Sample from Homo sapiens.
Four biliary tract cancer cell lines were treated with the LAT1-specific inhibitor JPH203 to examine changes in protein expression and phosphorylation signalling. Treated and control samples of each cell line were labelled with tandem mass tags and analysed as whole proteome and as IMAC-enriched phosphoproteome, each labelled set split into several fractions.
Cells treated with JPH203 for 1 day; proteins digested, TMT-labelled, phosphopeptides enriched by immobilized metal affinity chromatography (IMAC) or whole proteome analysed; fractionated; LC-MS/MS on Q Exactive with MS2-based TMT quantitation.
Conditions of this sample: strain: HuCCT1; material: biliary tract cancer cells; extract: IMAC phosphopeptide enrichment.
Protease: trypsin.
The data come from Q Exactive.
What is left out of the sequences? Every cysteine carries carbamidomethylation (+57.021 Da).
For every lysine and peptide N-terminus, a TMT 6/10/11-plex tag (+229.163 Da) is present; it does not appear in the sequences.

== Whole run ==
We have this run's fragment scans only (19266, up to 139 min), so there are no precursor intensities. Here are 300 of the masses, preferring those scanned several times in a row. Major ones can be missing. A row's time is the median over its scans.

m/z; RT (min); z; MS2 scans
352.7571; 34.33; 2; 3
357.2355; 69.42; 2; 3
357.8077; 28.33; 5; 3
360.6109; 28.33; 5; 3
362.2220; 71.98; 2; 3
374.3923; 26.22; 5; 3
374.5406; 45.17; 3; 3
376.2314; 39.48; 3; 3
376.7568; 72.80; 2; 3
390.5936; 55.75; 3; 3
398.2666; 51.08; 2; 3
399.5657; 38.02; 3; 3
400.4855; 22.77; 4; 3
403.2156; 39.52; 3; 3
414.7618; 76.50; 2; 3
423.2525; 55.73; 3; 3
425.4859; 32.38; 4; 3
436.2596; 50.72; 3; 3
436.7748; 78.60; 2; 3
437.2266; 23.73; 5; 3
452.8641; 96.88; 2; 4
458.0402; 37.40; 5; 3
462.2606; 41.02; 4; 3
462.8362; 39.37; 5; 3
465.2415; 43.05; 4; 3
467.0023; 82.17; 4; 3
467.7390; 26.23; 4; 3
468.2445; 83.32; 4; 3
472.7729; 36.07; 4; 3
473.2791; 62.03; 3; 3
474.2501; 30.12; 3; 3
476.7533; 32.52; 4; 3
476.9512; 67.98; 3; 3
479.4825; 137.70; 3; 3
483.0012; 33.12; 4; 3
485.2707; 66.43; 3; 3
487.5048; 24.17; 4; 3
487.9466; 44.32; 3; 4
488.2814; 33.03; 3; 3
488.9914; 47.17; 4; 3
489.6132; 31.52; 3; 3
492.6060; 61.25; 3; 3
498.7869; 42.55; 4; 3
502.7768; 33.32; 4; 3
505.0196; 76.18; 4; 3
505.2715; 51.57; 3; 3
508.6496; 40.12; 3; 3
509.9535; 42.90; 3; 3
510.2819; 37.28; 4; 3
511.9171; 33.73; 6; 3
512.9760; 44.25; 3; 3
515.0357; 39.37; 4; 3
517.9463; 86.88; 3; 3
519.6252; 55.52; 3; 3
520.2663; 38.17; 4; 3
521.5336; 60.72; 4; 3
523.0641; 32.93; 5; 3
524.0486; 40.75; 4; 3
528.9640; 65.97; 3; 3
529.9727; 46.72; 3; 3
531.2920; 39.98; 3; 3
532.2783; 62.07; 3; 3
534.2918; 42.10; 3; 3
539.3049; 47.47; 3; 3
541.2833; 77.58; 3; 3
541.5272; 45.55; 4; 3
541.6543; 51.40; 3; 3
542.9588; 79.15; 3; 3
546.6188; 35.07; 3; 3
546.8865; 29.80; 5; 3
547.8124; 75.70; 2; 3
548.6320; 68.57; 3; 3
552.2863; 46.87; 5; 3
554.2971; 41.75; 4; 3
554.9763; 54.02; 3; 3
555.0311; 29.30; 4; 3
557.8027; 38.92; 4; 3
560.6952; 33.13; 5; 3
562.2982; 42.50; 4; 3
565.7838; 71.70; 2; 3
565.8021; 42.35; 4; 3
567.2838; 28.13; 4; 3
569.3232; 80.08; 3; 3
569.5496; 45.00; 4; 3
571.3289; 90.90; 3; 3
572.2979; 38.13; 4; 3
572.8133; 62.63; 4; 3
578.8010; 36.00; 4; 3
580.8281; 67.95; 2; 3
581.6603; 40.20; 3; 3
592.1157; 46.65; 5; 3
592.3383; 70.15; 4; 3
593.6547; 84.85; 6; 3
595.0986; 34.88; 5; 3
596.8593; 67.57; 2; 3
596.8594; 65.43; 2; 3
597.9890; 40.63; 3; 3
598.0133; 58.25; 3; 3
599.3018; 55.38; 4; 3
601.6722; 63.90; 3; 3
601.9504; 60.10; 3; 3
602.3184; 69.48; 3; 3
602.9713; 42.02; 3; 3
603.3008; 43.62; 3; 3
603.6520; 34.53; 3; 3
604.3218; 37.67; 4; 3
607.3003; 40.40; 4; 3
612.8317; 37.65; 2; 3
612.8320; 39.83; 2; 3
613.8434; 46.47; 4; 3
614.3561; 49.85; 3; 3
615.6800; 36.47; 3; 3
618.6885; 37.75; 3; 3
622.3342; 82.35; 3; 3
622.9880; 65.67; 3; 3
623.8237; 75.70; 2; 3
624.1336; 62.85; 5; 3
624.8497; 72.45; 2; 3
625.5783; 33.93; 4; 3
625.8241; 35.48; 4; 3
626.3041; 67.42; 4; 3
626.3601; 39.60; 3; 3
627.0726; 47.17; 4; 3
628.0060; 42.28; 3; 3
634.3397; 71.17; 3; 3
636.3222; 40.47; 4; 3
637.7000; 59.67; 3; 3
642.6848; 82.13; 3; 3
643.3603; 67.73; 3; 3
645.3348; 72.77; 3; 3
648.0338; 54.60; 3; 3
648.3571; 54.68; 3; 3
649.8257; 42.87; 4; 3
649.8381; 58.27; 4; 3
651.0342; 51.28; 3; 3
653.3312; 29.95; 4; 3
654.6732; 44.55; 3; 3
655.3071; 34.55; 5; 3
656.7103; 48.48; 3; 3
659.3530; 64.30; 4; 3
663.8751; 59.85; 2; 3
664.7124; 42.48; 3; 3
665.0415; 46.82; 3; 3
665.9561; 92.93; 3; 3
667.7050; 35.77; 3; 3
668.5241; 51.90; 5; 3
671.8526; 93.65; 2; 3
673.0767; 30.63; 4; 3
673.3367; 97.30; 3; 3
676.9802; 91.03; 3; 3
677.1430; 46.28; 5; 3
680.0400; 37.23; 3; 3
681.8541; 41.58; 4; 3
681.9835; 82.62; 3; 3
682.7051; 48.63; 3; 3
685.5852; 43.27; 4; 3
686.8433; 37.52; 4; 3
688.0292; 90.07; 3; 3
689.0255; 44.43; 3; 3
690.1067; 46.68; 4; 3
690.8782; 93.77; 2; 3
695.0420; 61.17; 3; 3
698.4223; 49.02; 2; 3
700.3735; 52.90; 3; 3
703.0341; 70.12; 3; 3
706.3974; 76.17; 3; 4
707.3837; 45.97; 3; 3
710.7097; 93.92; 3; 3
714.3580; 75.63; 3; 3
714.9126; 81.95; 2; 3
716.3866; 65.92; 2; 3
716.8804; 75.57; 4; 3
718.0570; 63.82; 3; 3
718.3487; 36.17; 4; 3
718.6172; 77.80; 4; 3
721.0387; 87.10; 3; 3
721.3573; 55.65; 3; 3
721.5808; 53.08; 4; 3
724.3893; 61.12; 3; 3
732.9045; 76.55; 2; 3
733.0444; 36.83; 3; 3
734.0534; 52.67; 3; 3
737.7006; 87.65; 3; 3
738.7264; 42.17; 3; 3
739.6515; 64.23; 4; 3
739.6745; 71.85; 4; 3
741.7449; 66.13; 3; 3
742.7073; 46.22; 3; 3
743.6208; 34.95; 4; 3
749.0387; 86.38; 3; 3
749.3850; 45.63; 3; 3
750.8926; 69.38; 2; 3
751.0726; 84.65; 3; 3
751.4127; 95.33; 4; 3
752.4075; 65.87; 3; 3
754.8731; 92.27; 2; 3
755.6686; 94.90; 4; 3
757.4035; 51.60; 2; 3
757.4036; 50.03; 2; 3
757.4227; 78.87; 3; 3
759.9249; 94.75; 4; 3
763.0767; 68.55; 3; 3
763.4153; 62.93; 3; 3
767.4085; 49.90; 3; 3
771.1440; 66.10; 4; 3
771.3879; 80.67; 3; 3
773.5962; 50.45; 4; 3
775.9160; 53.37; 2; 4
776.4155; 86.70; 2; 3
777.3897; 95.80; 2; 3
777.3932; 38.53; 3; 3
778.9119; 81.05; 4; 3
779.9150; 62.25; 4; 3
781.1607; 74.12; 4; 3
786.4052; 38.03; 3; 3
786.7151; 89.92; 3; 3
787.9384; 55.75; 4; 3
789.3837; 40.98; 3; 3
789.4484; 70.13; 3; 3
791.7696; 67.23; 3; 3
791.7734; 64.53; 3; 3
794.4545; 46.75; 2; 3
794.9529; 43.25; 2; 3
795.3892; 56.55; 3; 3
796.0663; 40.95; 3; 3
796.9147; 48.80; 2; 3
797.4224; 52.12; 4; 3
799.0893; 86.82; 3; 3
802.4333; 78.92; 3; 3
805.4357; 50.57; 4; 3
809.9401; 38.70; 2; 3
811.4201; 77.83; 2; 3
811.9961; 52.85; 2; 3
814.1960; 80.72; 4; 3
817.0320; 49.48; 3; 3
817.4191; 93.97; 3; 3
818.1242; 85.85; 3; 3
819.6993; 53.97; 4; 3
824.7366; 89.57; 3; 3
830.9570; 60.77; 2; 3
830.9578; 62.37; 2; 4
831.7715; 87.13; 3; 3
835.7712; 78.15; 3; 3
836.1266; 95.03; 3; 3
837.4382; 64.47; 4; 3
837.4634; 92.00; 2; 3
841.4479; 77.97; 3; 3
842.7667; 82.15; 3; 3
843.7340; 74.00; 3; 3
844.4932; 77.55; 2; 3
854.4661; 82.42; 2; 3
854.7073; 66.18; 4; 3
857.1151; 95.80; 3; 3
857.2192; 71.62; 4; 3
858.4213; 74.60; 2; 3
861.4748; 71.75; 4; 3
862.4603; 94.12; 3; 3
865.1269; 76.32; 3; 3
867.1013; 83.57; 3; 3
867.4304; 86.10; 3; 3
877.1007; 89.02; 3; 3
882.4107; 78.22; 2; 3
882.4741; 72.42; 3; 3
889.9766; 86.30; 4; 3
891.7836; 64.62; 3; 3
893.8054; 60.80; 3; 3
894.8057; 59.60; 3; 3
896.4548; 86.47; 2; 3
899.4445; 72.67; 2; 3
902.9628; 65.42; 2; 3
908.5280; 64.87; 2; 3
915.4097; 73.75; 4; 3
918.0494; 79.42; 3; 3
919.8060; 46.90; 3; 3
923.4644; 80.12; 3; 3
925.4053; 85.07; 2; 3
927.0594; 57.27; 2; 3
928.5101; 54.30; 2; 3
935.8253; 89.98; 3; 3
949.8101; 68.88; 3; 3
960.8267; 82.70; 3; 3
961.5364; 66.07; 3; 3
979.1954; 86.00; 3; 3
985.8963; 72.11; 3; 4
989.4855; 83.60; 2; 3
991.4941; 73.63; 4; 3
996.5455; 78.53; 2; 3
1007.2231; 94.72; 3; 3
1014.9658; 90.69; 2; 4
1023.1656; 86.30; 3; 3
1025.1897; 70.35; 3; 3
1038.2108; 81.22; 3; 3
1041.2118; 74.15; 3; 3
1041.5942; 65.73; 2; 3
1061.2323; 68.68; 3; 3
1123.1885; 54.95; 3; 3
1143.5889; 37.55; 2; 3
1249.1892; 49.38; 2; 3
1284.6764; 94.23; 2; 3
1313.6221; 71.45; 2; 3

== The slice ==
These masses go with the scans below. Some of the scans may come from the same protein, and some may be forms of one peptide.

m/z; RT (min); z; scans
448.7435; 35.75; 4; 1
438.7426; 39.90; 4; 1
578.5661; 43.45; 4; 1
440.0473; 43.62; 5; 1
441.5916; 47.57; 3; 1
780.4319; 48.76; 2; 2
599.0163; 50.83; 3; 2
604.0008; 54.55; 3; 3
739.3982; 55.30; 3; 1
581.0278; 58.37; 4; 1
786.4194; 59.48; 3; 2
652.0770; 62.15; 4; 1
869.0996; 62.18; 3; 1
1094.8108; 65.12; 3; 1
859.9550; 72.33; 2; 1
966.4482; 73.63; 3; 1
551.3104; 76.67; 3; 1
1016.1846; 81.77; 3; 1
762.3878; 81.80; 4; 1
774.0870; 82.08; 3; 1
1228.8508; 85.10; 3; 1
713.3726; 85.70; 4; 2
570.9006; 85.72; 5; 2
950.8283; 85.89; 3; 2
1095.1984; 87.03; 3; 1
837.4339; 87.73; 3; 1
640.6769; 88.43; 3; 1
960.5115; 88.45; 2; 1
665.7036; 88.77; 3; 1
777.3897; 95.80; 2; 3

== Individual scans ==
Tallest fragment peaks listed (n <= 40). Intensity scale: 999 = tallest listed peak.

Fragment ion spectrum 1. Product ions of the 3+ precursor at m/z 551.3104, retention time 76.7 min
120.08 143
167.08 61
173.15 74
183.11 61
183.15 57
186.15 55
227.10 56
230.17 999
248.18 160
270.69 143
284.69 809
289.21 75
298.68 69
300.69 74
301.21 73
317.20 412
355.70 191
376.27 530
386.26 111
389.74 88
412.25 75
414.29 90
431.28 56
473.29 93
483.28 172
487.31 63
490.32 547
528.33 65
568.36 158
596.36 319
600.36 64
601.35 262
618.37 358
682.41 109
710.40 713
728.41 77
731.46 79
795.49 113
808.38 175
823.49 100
Best match: SPS[Phospho]LNLLQNK
Assignment confidence: good
Protein: Receptor-interacting serine/threonine-protein kinase 2 (RIPK2, O43353)
Fragment ions: 376.27 y1; 490.32 y2; 618.37 y3; 731.46 y4; 317.20 b1; 808.38 b5; 473.29 y2-NH3; 600.36 y3-H2O; 601.35 y3-NH3; 483.28 b3-H3PO4; 596.36 b4-H3PO4; 710.40 b5-H3PO4; 823.49 b6-H3PO4; 289.21 a1; 386.26 a2; 230.17 cleaved tag

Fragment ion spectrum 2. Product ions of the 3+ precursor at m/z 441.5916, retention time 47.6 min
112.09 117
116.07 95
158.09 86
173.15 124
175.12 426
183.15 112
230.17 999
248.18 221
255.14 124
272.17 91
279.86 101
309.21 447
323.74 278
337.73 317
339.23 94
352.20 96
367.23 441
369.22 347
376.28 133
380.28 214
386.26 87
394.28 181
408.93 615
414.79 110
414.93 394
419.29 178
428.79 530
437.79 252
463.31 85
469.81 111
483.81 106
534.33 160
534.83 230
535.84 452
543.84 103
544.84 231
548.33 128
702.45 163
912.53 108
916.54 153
Best match: SKLS[Phospho]PPR
Assignment confidence: firm
Protein: Mis18-binding protein 1 (MIS18BP1, Q6P0N0) (or a close relative)
Fragment ions: 175.12 y1; 272.17 y2; 369.22 y3; 337.73 b2++; 394.28 b3++; 158.09 y1-NH3; 255.14 y2-NH3; 352.20 y3-NH3; 428.79 b4-H3PO4++; 408.93 parent-H3PO4+++; 112.09 imm. R-NH3; 230.17 cleaved tag

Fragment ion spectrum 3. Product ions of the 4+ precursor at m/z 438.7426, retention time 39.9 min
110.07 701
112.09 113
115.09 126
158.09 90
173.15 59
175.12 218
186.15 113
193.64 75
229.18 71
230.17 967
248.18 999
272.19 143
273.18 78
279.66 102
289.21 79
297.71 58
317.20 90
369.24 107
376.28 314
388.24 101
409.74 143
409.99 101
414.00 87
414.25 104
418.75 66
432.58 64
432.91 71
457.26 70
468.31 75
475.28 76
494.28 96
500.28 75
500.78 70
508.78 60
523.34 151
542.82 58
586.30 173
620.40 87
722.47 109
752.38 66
Best match: RVHT[Phospho]GDRPFK selected as M+1
Assignment confidence: fair
Protein: Zinc finger protein 668 (ZNF668, Q96K58), if the peptide is right
Fragment ions: 376.28 y1; 523.34 y2; 620.40 y3; 193.64 b1++; 468.31 b2-NH3; 414.00 parent-H3PO4++++; 110.07 imm. H; 112.09 imm. R-NH3; 230.17 cleaved tag; 414.25 parent-H3PO4++++ iso1

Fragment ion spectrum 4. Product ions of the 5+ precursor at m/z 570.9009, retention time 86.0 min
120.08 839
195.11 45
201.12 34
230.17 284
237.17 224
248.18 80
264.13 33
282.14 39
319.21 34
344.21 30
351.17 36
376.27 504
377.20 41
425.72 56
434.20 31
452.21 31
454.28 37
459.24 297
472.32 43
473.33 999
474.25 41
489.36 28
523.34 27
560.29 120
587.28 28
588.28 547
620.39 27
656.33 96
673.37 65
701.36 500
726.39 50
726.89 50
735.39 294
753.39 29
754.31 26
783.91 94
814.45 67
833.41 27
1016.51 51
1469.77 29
Best match: NDELLSDLTRT[Phospho]PPPPSSTFPK
Assignment confidence: fair
Competing matches: NDELLSDLT[Phospho]RTPPPPSSTFPK - speculative
Protein: Pleckstrin homology-like domain family B member 2 (PHLDB2, Q86SQ0)
Fragment ions for the first candidate: 376.27 y1; 473.33 y2; 237.17 y2++; 620.39 y3; 344.21 b1; 459.24 b2; 588.28 b3; 701.36 b4; 814.45 b5; 1016.51 b7; 1469.77 b11-H3PO4; 735.39 b11-H3PO4++; 783.91 b12-H3PO4++; 560.29 a3; 673.37 a4; 195.11 internal PP; 201.12 internal LS; 264.13 internal PPS-H2O; 282.14 internal PPS; 120.08 imm. F; 230.17 cleaved tag

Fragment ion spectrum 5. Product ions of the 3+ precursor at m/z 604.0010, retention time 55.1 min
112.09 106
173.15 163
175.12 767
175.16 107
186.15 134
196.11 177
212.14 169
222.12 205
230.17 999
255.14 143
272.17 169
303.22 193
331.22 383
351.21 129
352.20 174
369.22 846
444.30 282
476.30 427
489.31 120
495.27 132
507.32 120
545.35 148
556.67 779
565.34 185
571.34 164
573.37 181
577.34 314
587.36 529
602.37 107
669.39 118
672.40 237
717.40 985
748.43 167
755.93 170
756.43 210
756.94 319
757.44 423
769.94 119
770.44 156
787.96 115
Best match: TLTGDVKTS[Phospho]PPR
Assignment confidence: good
Competing matches: TLTGDVKT[Phospho]SPPR - speculative
Protein: AKT-interacting protein (AKTIP, Q9H8T0)
Fragment ions for the first candidate: 175.12 y1; 272.17 y2; 369.22 y3; 331.22 b1; 444.30 b2; 545.35 b3; 602.37 b4; 717.40 b5; 587.36 b7++; 255.14 y2-NH3; 351.21 y3-H2O; 352.20 y3-NH3; 672.40 b9-H3PO4++; 303.22 a1; 571.34 parent-H3PO4+++; 112.09 imm. R-NH3; 230.17 cleaved tag

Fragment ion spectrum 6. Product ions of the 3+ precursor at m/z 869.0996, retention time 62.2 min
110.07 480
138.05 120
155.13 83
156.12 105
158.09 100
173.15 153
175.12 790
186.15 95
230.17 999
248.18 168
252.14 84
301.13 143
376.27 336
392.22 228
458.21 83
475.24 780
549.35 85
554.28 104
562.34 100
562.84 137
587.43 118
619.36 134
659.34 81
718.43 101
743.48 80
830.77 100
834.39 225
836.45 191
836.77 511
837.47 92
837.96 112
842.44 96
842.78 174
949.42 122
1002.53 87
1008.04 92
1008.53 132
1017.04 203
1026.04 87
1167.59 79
Best match: KSS[Phospho]ISSISGRDDLMDYHR
Assignment confidence: speculative
Competing matches: KS[Phospho]SISSISGRDDLMDYHR - speculative; KSSIS[Phospho]SISGRDDLMDYHR - speculative; KSSISS[Phospho]ISGRDDLMDYHR - speculative
Protein: Pleckstrin homology-like domain family B member 2 (PHLDB2, Q86SQ0), if the peptide is right
Fragment ions for the first candidate: 175.12 y1; 475.24 y3; 834.39 y6; 949.42 y7; 587.43 b1; 158.09 y1-NH3; 458.21 y3-NH3; 743.48 b3-H3PO4; 837.47 b12-H3PO4++; 1017.04 b15-H3PO4++; 836.45 parent-H3PO4+++; 301.13 internal YH; 110.07 imm. H; 230.17 cleaved tag; 836.77 parent-H3PO4+++ iso1

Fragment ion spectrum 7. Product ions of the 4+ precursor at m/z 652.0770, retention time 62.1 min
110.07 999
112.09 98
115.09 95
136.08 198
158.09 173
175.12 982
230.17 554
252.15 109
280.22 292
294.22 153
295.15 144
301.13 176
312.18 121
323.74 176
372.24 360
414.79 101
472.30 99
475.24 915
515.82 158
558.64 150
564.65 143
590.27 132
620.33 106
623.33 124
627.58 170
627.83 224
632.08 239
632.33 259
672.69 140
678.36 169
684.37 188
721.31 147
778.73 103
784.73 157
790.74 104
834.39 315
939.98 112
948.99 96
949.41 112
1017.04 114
Best match: KSS[Phospho]ISSISGRDDLMDYHR
Assignment confidence: fair
Competing matches: KS[Phospho]SISSISGRDDLMDYHR - speculative; KSSIS[Phospho]SISGRDDLMDYHR - speculative
Protein: Pleckstrin homology-like domain family B member 2 (PHLDB2, Q86SQ0)
Fragment ions for the first candidate: 175.12 y1; 312.18 y2; 475.24 y3; 590.27 y4; 721.31 y5; 834.39 y6; 949.41 y7; 294.22 b1++; 158.09 y1-NH3; 295.15 y2-NH3; 372.24 b3-H3PO4++; 472.30 b5-H3PO4++; 515.82 b6-H3PO4++; 684.37 b9-H2O++; 1017.04 b15-H3PO4++; 627.58 parent-H3PO4++++; 301.13 internal YH; 110.07 imm. H; 112.09 imm. R-NH3; 136.08 imm. Y; 230.17 cleaved tag; 627.83 parent-H3PO4++++ iso1

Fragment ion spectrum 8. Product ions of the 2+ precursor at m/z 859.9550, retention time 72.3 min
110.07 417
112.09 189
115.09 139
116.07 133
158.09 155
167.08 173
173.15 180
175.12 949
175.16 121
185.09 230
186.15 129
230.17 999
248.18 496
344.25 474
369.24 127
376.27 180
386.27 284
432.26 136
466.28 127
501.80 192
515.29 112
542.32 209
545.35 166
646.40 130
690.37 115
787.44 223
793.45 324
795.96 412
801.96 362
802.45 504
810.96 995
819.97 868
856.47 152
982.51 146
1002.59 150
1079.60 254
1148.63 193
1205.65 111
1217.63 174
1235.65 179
Best match: RSS[Phospho]YLLAITTER
Assignment confidence: good
Competing matches: RS[Phospho]SYLLAITTER - speculative
Protein: Rho GTPase-activating protein 23 (ARHGAP23, Q9P227)
Fragment ions for the first candidate: 175.12 y1; 690.37 y6; 1079.60 y9; 386.27 b1; 158.09 y1-NH3; 1148.63 y10-H3PO4; 1235.65 y11-H3PO4; 542.32 b3-H3PO4; 466.28 b6-H3PO4++; 1002.59 b7-H3PO4; 501.80 b7-H3PO4++; 810.96 parent-H3PO4++; 112.09 imm. R-NH3; 230.17 cleaved tag

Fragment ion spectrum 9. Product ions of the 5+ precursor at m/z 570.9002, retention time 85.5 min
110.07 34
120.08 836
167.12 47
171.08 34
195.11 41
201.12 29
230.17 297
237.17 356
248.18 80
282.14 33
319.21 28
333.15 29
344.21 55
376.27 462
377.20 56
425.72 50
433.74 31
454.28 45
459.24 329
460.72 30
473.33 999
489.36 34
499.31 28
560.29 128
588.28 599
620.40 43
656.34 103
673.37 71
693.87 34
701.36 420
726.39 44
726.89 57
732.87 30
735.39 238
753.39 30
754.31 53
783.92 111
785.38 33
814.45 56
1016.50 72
Best match: NDELLSDLTRT[Phospho]PPPPSSTFPK
Assignment confidence: good
Protein: Pleckstrin homology-like domain family B member 2 (PHLDB2, Q86SQ0)
Fragment ions: 376.27 y1; 473.33 y2; 237.17 y2++; 620.40 y3; 732.87 y11++; 344.21 b1; 459.24 b2; 588.28 b3; 701.36 b4; 814.45 b5; 1016.50 b7; 693.87 b10++; 735.39 b11-H3PO4++; 783.92 b12-H3PO4++; 560.29 a3; 673.37 a4; 167.12 internal PP-CO; 195.11 internal PP; 201.12 internal LS; 282.14 internal PPS; 120.08 imm. F; 230.17 cleaved tag

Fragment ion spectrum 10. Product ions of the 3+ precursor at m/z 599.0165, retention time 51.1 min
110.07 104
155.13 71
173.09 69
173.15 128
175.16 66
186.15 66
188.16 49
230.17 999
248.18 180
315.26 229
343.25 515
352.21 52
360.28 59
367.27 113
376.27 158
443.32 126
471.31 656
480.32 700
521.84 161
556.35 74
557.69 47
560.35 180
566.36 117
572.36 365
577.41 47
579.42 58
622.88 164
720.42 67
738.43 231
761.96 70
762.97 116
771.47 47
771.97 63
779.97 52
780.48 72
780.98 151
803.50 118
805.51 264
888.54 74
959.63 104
Best match: LQPST[Phospho]PEKK
Assignment confidence: good
Protein: Fizzy-related protein homolog (FZR1, Q9UM11)
Fragment ions: 376.27 y1; 367.27 y2++; 959.63 y4; 480.32 y4++; 343.25 b1; 471.31 b2; 521.84 y5-H3PO4++; 738.43 b5-H3PO4; 315.26 a1; 443.32 a2; 566.36 parent-H3PO4+++; 230.17 cleaved tag

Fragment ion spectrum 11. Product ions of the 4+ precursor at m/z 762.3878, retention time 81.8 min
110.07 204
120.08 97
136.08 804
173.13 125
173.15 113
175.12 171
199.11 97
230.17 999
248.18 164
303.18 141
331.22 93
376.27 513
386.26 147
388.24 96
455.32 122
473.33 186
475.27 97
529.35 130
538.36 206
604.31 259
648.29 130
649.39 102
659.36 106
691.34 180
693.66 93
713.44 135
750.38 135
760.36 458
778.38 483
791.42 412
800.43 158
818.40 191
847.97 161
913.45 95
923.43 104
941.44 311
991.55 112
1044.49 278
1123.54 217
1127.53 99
Best match: ASSESSYLSILPKT[Phospho]PEGISEEQR
Assignment confidence: firm
Protein: Pleckstrin homology-like domain family B member 2 (PHLDB2, Q86SQ0)
Fragment ions: 175.12 y1; 303.18 y2; 648.29 y5; 818.40 y7; 1044.49 y9; 388.24 b2; 475.27 b3; 604.31 b4; 691.34 b5; 778.38 b6; 941.44 b7; 1127.53 y10-H3PO4; 791.42 y12-H3PO4++; 847.97 y13-H3PO4++; 760.36 b6-H2O; 923.43 b7-H2O; 1123.54 b9-H2O; 750.38 a6; 913.45 a7; 455.32 internal PK; 136.08 imm. Y; 230.17 cleaved tag

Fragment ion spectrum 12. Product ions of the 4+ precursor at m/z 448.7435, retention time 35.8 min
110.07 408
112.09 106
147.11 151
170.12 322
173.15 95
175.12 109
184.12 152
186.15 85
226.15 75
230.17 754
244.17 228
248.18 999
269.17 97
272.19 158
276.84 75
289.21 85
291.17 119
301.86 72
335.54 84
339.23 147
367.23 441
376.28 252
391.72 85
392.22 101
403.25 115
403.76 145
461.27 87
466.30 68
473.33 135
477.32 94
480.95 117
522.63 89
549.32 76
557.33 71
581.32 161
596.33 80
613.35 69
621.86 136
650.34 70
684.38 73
Best match: HVDS[Phospho]LSQRSPK
Assignment confidence: speculative
Competing matches: HVDSLSQRS[Phospho]PK - speculative; HVDSLS[Phospho]QRSPK - speculative
Protein: Septin-9 (SEPTIN9, Q9UHD8)
Fragment ions for the first candidate: 376.28 y1; 473.33 y2; 367.23 b1; 184.12 b1++; 466.30 b2; 581.32 b3; 291.17 b3++; 557.33 y8-H3PO4++; 650.34 b4-H3PO4; 339.23 a1; 110.07 imm. H; 112.09 imm. R-NH3; 230.17 cleaved tag

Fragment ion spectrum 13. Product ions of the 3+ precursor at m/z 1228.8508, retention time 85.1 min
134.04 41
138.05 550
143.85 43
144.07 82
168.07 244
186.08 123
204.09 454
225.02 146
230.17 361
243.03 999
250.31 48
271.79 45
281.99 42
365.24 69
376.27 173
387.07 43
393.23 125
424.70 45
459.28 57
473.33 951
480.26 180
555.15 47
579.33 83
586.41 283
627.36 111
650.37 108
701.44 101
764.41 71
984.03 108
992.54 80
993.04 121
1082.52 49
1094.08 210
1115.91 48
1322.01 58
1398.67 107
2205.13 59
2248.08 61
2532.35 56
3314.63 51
Best match: unassigned

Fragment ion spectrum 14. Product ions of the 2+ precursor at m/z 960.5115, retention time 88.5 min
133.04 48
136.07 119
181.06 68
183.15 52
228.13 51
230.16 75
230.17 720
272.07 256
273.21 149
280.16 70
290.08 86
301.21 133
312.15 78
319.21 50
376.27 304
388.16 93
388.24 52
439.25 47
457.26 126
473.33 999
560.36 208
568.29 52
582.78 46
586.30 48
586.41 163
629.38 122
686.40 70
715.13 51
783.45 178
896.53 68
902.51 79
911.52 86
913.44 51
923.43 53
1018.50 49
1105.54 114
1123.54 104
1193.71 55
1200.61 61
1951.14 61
Best match: ASS[Phospho]ESSYLSILPK
Assignment confidence: fair
Competing matches: ASSES[Phospho]SYLSILPK - speculative; ASSESS[Phospho]YLSILPK - speculative
Protein: Pleckstrin homology-like domain family B member 2 (PHLDB2, Q86SQ0)
Fragment ions for the first candidate: 376.27 y1; 473.33 y2; 586.41 y3; 301.21 b1; 388.24 b2; 457.26 b3-H3PO4; 586.30 b4-H3PO4; 923.43 b7-H3PO4; 1123.54 b9-H3PO4; 273.21 a1; 911.52 parent-H3PO4++; 136.07 imm. Y; 230.17 cleaved tag

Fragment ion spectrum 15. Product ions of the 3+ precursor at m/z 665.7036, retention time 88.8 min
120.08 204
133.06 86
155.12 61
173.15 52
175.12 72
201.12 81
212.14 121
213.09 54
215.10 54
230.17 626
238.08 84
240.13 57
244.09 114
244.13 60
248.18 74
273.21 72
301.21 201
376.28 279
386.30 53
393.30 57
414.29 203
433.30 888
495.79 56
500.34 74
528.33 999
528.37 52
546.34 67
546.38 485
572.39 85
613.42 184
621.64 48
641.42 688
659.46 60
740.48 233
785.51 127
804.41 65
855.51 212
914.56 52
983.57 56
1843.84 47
Best match: ALNIVDQEGS[Phospho]LLGK
Assignment confidence: firm
Protein: SURP and G-patch domain-containing protein 2 (SUGP2, Q8IX01)
Fragment ions: 376.28 y1; 433.30 y2; 546.38 y3; 659.46 y4; 301.21 b1; 414.29 b2; 528.33 b3; 641.42 b4; 740.48 b5; 855.51 b6; 983.57 b7; 528.37 y3-H2O; 785.51 y6-H3PO4; 914.56 y7-H3PO4; 273.21 a1; 386.30 a2; 500.34 a3; 613.42 a4; 215.10 internal VD; 244.09 internal DQ; 230.17 cleaved tag

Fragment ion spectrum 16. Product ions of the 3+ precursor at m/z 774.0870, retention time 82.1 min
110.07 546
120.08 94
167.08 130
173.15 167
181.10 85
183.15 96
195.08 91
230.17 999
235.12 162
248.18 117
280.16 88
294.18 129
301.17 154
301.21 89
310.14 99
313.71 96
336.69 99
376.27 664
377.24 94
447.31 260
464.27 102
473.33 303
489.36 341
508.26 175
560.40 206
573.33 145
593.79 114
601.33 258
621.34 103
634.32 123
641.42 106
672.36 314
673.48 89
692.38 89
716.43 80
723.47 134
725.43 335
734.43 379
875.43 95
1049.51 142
Best match: FSHAPLT[Phospho]PETQELLAK
Assignment confidence: good
Competing matches: FSHAPLTPET[Phospho]QELLAK - speculative
Protein: Zinc finger CCCH domain-containing protein 8 (ZC3H8, Q8N5P1)
Fragment ions for the first candidate: 376.27 y1; 447.31 y2; 560.40 y3; 673.48 y4; 377.24 b1; 464.27 b2; 601.33 b3; 301.17 b3++; 672.36 b4; 336.69 b4++; 573.33 a3; 110.07 imm. H; 120.08 imm. F; 230.17 cleaved tag

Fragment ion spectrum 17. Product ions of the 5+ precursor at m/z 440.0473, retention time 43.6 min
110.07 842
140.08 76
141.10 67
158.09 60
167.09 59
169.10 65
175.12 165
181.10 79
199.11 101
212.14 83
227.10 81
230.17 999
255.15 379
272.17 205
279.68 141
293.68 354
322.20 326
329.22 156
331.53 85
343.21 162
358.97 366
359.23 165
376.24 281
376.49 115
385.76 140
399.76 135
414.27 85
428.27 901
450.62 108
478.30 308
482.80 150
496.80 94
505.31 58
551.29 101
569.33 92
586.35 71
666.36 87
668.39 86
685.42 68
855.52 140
Best match: RAEVLGHKT[Phospho]PEPAPR
Assignment confidence: firm
Protein: Septin-9 (SEPTIN9, Q9UHD8)
Fragment ions: 175.12 y1; 272.17 y2; 343.21 y3; 666.36 y6; 586.35 b3; 293.68 b3++; 685.42 b4; 399.76 b5++; 855.52 b6; 428.27 b6++; 496.80 b7++; 331.53 b7+++; 450.62 b8+++; 158.09 y1-NH3; 255.15 y2-NH3; 551.29 y5-H2O; 569.33 b3-NH3; 668.39 b4-NH3; 141.10 internal PA-CO; 169.10 internal PA; 199.11 internal PE-CO; 227.10 internal PE; 110.07 imm. H; 230.17 cleaved tag

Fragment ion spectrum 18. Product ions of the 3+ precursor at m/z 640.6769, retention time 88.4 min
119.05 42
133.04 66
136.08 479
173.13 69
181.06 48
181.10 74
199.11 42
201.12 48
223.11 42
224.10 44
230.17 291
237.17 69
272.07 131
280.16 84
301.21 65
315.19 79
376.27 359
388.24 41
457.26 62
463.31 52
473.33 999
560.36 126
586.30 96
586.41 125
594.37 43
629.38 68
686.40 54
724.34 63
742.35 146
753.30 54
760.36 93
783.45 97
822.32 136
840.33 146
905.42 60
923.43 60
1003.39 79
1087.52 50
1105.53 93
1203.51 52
Best match: ASS[Phospho]ESSYLSILPK
Assignment confidence: good
Protein: Pleckstrin homology-like domain family B member 2 (PHLDB2, Q86SQ0)
Fragment ions: 376.27 y1; 473.33 y2; 237.17 y2++; 586.41 y3; 301.21 b1; 388.24 b2; 457.26 b3-H3PO4; 586.30 b4-H3PO4; 753.30 b5-H2O; 760.36 b6-H3PO4; 840.33 b6-H2O; 923.43 b7-H3PO4; 1003.39 b7-H2O; 1203.51 b9-H2O; 173.13 internal LS-CO; 201.12 internal LS; 136.08 imm. Y; 230.17 cleaved tag

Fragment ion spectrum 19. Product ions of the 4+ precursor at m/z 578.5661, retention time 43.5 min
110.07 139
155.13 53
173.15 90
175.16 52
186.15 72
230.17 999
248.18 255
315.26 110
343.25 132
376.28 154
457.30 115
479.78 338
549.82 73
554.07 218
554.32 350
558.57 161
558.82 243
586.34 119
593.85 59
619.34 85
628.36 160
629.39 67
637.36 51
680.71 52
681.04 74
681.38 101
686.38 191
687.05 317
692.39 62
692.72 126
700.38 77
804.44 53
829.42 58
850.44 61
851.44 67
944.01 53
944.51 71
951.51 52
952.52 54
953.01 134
Best match: INENEKS[Phospho]PSQNRK
Assignment confidence: firm
Protein: Fizzy-related protein homolog (FZR1, Q9UM11)
Fragment ions: 376.28 y1; 479.78 y6++; 343.25 b1; 457.30 b2; 586.34 b3; 700.38 b4; 829.42 b5; 593.85 b6++; 629.39 y3-NH3; 628.36 b7-H3PO4++; 315.26 a1; 554.07 parent-H3PO4++++; 230.17 cleaved tag; 554.32 parent-H3PO4++++ iso1

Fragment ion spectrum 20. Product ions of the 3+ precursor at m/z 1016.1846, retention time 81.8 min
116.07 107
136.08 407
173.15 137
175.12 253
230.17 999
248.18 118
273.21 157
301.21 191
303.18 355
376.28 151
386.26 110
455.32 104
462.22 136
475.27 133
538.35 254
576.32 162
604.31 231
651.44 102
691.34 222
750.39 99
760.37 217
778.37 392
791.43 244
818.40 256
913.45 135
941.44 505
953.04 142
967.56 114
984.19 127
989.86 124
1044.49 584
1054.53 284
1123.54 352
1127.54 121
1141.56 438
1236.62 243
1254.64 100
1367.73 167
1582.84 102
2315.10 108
Same neutral mass as scan 11, in a different charge state and at about the same time. The peaks in common include that scan's b4, b5, b6, b7, y1, y2, y7 and y9.
Best match: ASSESSYLSILPKT[Phospho]PEGISEEQR
Assignment confidence: firm
Protein: Pleckstrin homology-like domain family B member 2 (PHLDB2, Q86SQ0)
Fragment ions: 175.12 y1; 303.18 y2; 818.40 y7; 1044.49 y9; 301.21 b1; 475.27 b3; 604.31 b4; 691.34 b5; 778.37 b6; 941.44 b7; 1054.53 b8; 1141.56 b9; 1254.64 b10; 1367.73 b11; 1127.54 y10-H3PO4; 791.43 y12-H3PO4++; 760.37 b6-H2O; 1123.54 b9-H2O; 1236.62 b10-H2O; 953.04 b14-H3PO4++; 273.21 a1; 576.32 a4; 750.39 a6; 913.45 a7; 455.32 internal PK; 136.08 imm. Y; 230.17 cleaved tag

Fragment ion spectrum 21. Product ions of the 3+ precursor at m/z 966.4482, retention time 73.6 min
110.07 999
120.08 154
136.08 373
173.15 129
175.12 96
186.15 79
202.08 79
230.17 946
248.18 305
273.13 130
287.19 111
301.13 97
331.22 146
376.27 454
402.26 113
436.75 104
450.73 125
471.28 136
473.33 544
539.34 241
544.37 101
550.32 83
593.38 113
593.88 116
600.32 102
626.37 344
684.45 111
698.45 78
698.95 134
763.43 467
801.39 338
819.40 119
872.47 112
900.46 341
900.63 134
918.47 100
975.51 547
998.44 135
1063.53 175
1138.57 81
Best match: TAS[Phospho]ESNVYLNSFHYPDHSYK
Assignment confidence: good
Competing matches: TASES[Phospho]NVYLNSFHYPDHSYK - speculative
Protein: Pleckstrin homology-like domain family B member 2 (PHLDB2, Q86SQ0)
Fragment ions for the first candidate: 376.27 y1; 539.34 y2; 626.37 y3; 763.43 y4; 975.51 y6; 1138.57 y7; 331.22 b1; 402.26 b2; 998.44 b7; 471.28 b3-H3PO4; 600.32 b4-H3PO4; 801.39 b6-H3PO4; 900.46 b7-H3PO4; 1063.53 b8-H3PO4; 202.08 internal SN; 273.13 internal HY-CO; 301.13 internal HY; 110.07 imm. H; 120.08 imm. F; 136.08 imm. Y; 230.17 cleaved tag

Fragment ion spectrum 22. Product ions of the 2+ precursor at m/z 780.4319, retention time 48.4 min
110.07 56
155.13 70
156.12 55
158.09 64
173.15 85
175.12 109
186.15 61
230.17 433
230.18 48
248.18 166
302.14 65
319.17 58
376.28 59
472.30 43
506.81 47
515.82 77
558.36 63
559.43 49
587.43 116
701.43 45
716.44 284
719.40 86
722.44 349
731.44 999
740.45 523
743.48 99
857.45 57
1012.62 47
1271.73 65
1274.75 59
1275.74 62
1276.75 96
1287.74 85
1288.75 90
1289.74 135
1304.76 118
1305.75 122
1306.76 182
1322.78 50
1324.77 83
Best match: KSS[Phospho]ISSISGR
Assignment confidence: fair
Competing matches: KS[Phospho]SISSISGR - speculative
Protein: Pleckstrin homology-like domain family B member 2 (PHLDB2, Q86SQ0)
Fragment ions for the first candidate: 175.12 y1; 319.17 y3; 719.40 y7; 587.43 b1; 158.09 y1-NH3; 302.14 y3-NH3; 743.48 b3-H3PO4; 472.30 b5-H3PO4++; 515.82 b6-H3PO4++; 1287.74 b9-H3PO4; 559.43 a1; 731.44 parent-H3PO4++; 230.17 cleaved tag; 1288.75 b9-H3PO4 iso1

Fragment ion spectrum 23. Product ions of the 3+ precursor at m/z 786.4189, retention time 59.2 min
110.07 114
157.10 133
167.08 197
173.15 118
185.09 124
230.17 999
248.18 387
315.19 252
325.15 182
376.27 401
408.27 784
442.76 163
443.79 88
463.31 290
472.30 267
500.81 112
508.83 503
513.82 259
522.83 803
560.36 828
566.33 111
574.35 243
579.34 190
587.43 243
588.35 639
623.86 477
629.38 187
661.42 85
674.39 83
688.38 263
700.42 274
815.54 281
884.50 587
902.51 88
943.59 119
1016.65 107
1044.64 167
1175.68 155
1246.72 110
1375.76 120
Best match: KIDAGTMAEPSAS[Phospho]PSK
Assignment confidence: firm
Protein: Uncharacterized protein C9orf40 (C9orf40, Q8IXQ3)
Fragment ions: 376.27 y1; 463.31 y2; 560.36 y3; 587.43 b1; 815.54 b3; 408.27 b3++; 443.79 b4++; 943.59 b5; 472.30 b5++; 1044.64 b6; 522.83 b6++; 1175.68 b7; 588.35 b7++; 1246.72 b8; 623.86 b8++; 1375.76 b9; 688.38 b9++; 629.38 y4-H3PO4; 315.19 y4-H3PO4++; 700.42 y5-H3PO4; 884.50 y7-H3PO4; 442.76 y7-H3PO4++; 513.82 b6-H2O++; 579.34 b7-H2O++; 1016.65 a6; 157.10 internal PS-CO; 167.08 internal PS-H2O; 185.09 internal PS; 230.17 cleaved tag

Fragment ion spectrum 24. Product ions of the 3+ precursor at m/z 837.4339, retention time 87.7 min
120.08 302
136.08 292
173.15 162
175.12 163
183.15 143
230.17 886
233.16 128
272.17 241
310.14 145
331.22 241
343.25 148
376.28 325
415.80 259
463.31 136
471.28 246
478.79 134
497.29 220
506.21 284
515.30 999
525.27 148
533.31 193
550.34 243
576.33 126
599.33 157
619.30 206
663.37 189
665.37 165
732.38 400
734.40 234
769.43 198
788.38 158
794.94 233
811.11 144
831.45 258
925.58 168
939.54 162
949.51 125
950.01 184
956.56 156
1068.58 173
Best match: TTT[Phospho]PPDSGVLFEGLGISTRPR
Assignment confidence: fair
Competing matches: TT[Phospho]TPPDSGVLFEGLGISTRPR - speculative
Protein: E3 ubiquitin-protein ligase Topors (TOPORS, Q9NS56)
Fragment ions for the first candidate: 175.12 y1; 272.17 y2; 956.56 y9; 478.79 y9++; 794.94 y15++; 949.51 y18++; 331.22 b1; 599.33 y5-NH3; 769.43 y7-NH3; 939.54 y9-NH3; 1068.58 y10-NH3; 515.30 b3-H3PO4; 310.14 internal PPD; 120.08 imm. F; 230.17 cleaved tag; 950.01 y18++ iso1

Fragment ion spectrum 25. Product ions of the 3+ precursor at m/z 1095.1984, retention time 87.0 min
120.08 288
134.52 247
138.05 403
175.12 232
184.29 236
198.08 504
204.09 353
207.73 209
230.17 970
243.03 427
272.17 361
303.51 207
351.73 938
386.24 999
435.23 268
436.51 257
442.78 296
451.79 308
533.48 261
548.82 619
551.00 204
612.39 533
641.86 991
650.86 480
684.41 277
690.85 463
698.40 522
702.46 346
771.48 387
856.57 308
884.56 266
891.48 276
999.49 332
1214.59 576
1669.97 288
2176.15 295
Best match: KDS[Phospho]LPDADLASCGSLSQSSASFFTPR selected as M+1
Assignment confidence: good
Protein: Pleckstrin homology-like domain family B member 2 (PHLDB2, Q86SQ0)
Fragment ions: 175.12 y1; 272.17 y2; 999.49 y9; 1214.59 y11; 702.46 b2; 351.73 b2++; 435.23 b3++; 690.85 b8++; 771.48 b3-H3PO4; 386.24 b3-H3PO4++; 884.56 b4-H3PO4; 442.78 b4-H3PO4++; 548.82 b6-H3PO4++; 641.86 b8-H3PO4++; 698.40 b9-H3PO4++; 120.08 imm. F; 230.17 cleaved tag

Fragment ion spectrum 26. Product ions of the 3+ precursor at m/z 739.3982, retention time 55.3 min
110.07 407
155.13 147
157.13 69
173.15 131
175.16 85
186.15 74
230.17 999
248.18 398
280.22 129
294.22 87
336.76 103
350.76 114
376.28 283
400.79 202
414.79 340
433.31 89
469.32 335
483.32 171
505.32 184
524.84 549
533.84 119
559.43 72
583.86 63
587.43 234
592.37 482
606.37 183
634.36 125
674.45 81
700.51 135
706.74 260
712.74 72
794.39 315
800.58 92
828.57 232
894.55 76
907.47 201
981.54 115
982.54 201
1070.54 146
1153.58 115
Best match: KLQHT[Phospho]YLCEEK
Assignment confidence: firm
Protein: Mis18-binding protein 1 (MIS18BP1, Q6P0N0)
Fragment ions: 376.28 y1; 505.32 y2; 634.36 y3; 794.39 y4; 907.47 y5; 1070.54 y6; 587.43 b1; 294.22 b1++; 700.51 b2; 350.76 b2++; 828.57 b3; 414.79 b3++; 483.32 b4++; 1153.58 y7-H3PO4; 524.84 b5-H3PO4++; 606.37 b6-H3PO4++; 559.43 a1; 800.58 a3; 706.74 parent-H3PO4+++; 110.07 imm. H; 230.17 cleaved tag

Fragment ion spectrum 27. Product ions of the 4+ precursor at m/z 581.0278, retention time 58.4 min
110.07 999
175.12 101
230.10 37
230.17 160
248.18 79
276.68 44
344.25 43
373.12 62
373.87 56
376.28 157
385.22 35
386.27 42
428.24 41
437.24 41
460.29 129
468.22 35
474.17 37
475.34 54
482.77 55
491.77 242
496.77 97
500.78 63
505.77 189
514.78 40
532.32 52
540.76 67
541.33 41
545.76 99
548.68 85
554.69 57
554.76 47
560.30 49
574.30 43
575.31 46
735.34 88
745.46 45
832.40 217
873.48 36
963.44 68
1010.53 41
Best match: RPS[Phospho]FSSHHLMPCDTLAR
Assignment confidence: fair
Competing matches: RPSFS[Phospho]SHHLMPCDTLAR - speculative; RPSFSS[Phospho]HHLMPCDTLAR - speculative
Protein: Rho GTPase-activating protein 23 (ARHGAP23, Q9P227)
Fragment ions for the first candidate: 175.12 y1; 460.29 y4; 575.31 y5; 735.34 y6; 832.40 y7; 963.44 y8; 386.27 b1; 554.76 b7++; 276.68 b3-H3PO4++; 873.48 b6-H3PO4; 437.24 b6-H3PO4++; 1010.53 b7-H3PO4; 505.77 b7-H3PO4++; 545.76 b7-H2O++; 574.30 b8-H3PO4++; 373.12 internal PCD; 474.17 internal PCDT; 110.07 imm. H; 230.17 cleaved tag

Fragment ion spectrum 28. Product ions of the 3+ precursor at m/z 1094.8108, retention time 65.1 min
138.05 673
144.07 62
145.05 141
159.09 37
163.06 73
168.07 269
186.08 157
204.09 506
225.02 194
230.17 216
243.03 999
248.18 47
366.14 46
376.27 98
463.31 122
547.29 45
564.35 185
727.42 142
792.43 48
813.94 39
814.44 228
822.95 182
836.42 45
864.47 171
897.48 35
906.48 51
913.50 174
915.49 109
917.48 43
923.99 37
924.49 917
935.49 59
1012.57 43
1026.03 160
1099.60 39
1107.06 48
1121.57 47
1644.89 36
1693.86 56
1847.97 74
Best match: unassigned

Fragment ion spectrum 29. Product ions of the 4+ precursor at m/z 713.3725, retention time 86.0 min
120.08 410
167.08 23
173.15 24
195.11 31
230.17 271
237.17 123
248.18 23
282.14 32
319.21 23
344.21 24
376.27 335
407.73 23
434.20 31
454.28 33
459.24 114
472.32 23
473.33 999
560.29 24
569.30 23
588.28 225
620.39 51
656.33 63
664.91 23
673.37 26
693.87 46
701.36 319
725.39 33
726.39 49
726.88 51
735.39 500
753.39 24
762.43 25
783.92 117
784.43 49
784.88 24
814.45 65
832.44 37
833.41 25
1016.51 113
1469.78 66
Same neutral mass as scan 9, in a different charge state. Shared peaks include scan 9's b4, b5, b7, b10++, y1, y2, y2++ and y3.
Best match: NDELLSDLTRT[Phospho]PPPPSSTFPK
Assignment confidence: good
Protein: Pleckstrin homology-like domain family B member 2 (PHLDB2, Q86SQ0)
Fragment ions: 376.27 y1; 473.33 y2; 237.17 y2++; 620.39 y3; 344.21 b1; 459.24 b2; 588.28 b3; 701.36 b4; 814.45 b5; 1016.51 b7; 693.87 b10++; 1469.78 b11-H3PO4; 735.39 b11-H3PO4++; 783.92 b12-H3PO4++; 832.44 b13-H3PO4++; 560.29 a3; 673.37 a4; 195.11 internal PP; 282.14 internal PPS; 120.08 imm. F; 230.17 cleaved tag

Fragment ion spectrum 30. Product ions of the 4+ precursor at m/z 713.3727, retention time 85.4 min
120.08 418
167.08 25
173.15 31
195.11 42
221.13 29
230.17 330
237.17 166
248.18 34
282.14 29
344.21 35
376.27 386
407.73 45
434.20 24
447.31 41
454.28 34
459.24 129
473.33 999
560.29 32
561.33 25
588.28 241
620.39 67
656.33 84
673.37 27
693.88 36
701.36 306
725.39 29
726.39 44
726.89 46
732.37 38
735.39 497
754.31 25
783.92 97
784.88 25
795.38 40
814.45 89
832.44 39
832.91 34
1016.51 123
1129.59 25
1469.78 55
Same precursor as scan 29. The peaks in common include scan 29's b4, b5, b7, b10++, y1, y2, y2++ and y3.
Best match: NDELLSDLTRT[Phospho]PPPPSSTFPK
Assignment confidence: good
Protein: Pleckstrin homology-like domain family B member 2 (PHLDB2, Q86SQ0)
Fragment ions: 376.27 y1; 473.33 y2; 237.17 y2++; 620.39 y3; 344.21 b1; 459.24 b2; 588.28 b3; 701.36 b4; 814.45 b5; 1016.51 b7; 1129.59 b8; 693.88 b10++; 832.91 b12++; 1469.78 b11-H3PO4; 735.39 b11-H3PO4++; 783.92 b12-H3PO4++; 832.44 b13-H3PO4++; 560.29 a3; 673.37 a4; 195.11 internal PP; 282.14 internal PPS; 120.08 imm. F; 230.17 cleaved tag

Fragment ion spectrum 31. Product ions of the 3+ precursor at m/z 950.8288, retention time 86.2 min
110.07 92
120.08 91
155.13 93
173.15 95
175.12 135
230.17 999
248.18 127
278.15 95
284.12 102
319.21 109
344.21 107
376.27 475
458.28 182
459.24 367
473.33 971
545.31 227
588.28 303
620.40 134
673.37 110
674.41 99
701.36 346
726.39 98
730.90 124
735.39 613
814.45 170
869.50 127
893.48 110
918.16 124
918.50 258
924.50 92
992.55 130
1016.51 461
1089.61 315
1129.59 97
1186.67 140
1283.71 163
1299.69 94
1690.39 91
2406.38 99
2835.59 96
Same neutral mass as scan 9, in a different charge state. The peaks in common include that scan's b2, b3, b4, b5, b7, y1, y2 and y3.
Best match: NDELLSDLTRT[Phospho]PPPPSSTFPK
Assignment confidence: good
Protein: Pleckstrin homology-like domain family B member 2 (PHLDB2, Q86SQ0)
Fragment ions: 376.27 y1; 473.33 y2; 620.40 y3; 992.55 y7; 1089.61 y8; 545.31 y8++; 1186.67 y9; 1283.71 y10; 344.21 b1; 459.24 b2; 588.28 b3; 701.36 b4; 814.45 b5; 1016.51 b7; 1129.59 b8; 735.39 b11-H3PO4++; 673.37 a4; 918.16 parent-H3PO4+++; 120.08 imm. F; 230.17 cleaved tag; 918.50 parent-H3PO4+++ iso1

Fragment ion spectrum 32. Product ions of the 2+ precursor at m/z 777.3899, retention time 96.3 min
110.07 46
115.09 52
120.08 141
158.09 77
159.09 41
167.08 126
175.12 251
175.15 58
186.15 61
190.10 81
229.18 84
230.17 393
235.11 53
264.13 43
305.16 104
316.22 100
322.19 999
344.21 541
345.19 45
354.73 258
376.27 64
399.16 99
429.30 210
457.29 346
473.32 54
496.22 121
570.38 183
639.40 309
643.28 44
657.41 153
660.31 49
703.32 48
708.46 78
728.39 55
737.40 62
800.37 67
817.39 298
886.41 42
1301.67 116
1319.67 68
Best match: NIIS[Phospho]PPWDFR
Assignment confidence: firm
Protein: Cell division cycle protein 16 homolog (CDC16, Q13042)
Fragment ions: 175.12 y1; 322.19 y2; 817.39 y6; 344.21 b1; 457.29 b2; 570.38 b3; 158.09 y1-NH3; 305.16 y2-NH3; 703.32 y5-NH3; 800.37 y6-NH3; 886.41 y7-H3PO4; 639.40 b4-H3PO4; 316.22 a1; 429.30 a2; 728.39 parent-H3PO4++; 399.16 internal PWD; 496.22 internal PPWD; 643.28 internal PPWDF; 120.08 imm. F; 159.09 imm. W; 230.17 cleaved tag

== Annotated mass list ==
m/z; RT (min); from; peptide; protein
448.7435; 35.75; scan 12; HVDS[Phospho]LSQRSPK (site uncertain); SEPTIN9
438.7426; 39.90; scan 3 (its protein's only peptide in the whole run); RVHT[Phospho]GDRPFK selected as M+1 (uncertain); ZNF668, if the peptide is right (rests on one peptide)
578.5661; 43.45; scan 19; INENEKS[Phospho]PSQNRK; FZR1
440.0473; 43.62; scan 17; RAEVLGHKT[Phospho]PEPAPR; SEPTIN9
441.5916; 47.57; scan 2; SKLS[Phospho]PPR; MIS18BP1 (or a close relative)
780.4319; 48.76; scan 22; KSS[Phospho]ISSISGR (site uncertain); PHLDB2
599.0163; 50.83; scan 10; LQPST[Phospho]PEKK; FZR1
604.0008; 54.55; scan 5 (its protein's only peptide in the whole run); TLTGDVKTS[Phospho]PPR (site uncertain); AKTIP (rests on one peptide)
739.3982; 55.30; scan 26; KLQHT[Phospho]YLCEEK; MIS18BP1
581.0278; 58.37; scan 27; RPS[Phospho]FSSHHLMPCDTLAR (site uncertain); ARHGAP23
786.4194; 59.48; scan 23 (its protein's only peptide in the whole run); KIDAGTMAEPSAS[Phospho]PSK; C9orf40 (rests on one peptide)
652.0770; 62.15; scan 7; KSS[Phospho]ISSISGRDDLMDYHR (site uncertain); PHLDB2
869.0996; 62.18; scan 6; KSS[Phospho]ISSISGRDDLMDYHR (only a guess); PHLDB2, if the peptide is right
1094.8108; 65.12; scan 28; no label; -
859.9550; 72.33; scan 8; RSS[Phospho]YLLAITTER (site uncertain); ARHGAP23
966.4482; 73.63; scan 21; TAS[Phospho]ESNVYLNSFHYPDHSYK (site uncertain); PHLDB2
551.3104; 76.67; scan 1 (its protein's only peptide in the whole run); SPS[Phospho]LNLLQNK; RIPK2 (rests on one peptide)
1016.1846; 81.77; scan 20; ASSESSYLSILPKT[Phospho]PEGISEEQR; PHLDB2
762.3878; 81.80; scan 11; ASSESSYLSILPKT[Phospho]PEGISEEQR; PHLDB2
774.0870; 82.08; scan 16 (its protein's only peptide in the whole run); FSHAPLT[Phospho]PETQELLAK (site uncertain); ZC3H8 (rests on one peptide)
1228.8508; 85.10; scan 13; no label; -
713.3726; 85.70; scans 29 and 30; NDELLSDLTRT[Phospho]PPPPSSTFPK; PHLDB2
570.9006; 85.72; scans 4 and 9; NDELLSDLTRT[Phospho]PPPPSSTFPK; PHLDB2
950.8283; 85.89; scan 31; NDELLSDLTRT[Phospho]PPPPSSTFPK; PHLDB2
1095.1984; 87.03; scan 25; KDS[Phospho]LPDADLASCGSLSQSSASFFTPR selected as M+1; PHLDB2
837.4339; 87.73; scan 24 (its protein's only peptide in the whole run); TTT[Phospho]PPDSGVLFEGLGISTRPR (site uncertain); TOPORS (rests on one peptide)
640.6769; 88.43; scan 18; ASS[Phospho]ESSYLSILPK; PHLDB2
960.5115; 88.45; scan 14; ASS[Phospho]ESSYLSILPK (site uncertain); PHLDB2
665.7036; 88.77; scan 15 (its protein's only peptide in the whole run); ALNIVDQEGS[Phospho]LLGK; SUGP2 (rests on one peptide)
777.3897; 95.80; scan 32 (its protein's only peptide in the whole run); NIIS[Phospho]PPWDFR; CDC16 (rests on one peptide)

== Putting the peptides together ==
- Scans 2 and 26: 2 peptides of Mis18-binding protein 1 (MIS18BP1, Q6P0N0). These scans cover residues 157-167 and 362-368 of its 1132 residues. 1 of the peptides could also come from a close relative.
- Scans 4, 7, 9, 11, 14, 18, 20, 21, 22, 25, 29, 30 and 31: 7 peptides of Pleckstrin homology-like domain family B member 2 (PHLDB2, Q86SQ0). These scans cover residues 413-430, 511-536, 540-583 and 978-997 of its 1253 residues. Scan 6 may belong here too.
- Scans 8 and 27: 2 peptides of Rho GTPase-activating protein 23 (ARHGAP23, Q9P227). These scans cover residues 609-620 and 1304-1320 of its 1491 residues.
- Scans 10 and 19: 2 peptides of Fizzy-related protein homolog (FZR1, Q9UM11). These scans cover residues 64-76 and 117-125 of its 496 residues.
- Scans 12 and 17: 2 peptides of Septin-9 (SEPTIN9, Q9UHD8). These scans cover residues 77-87 and 134-148 of its 586 residues.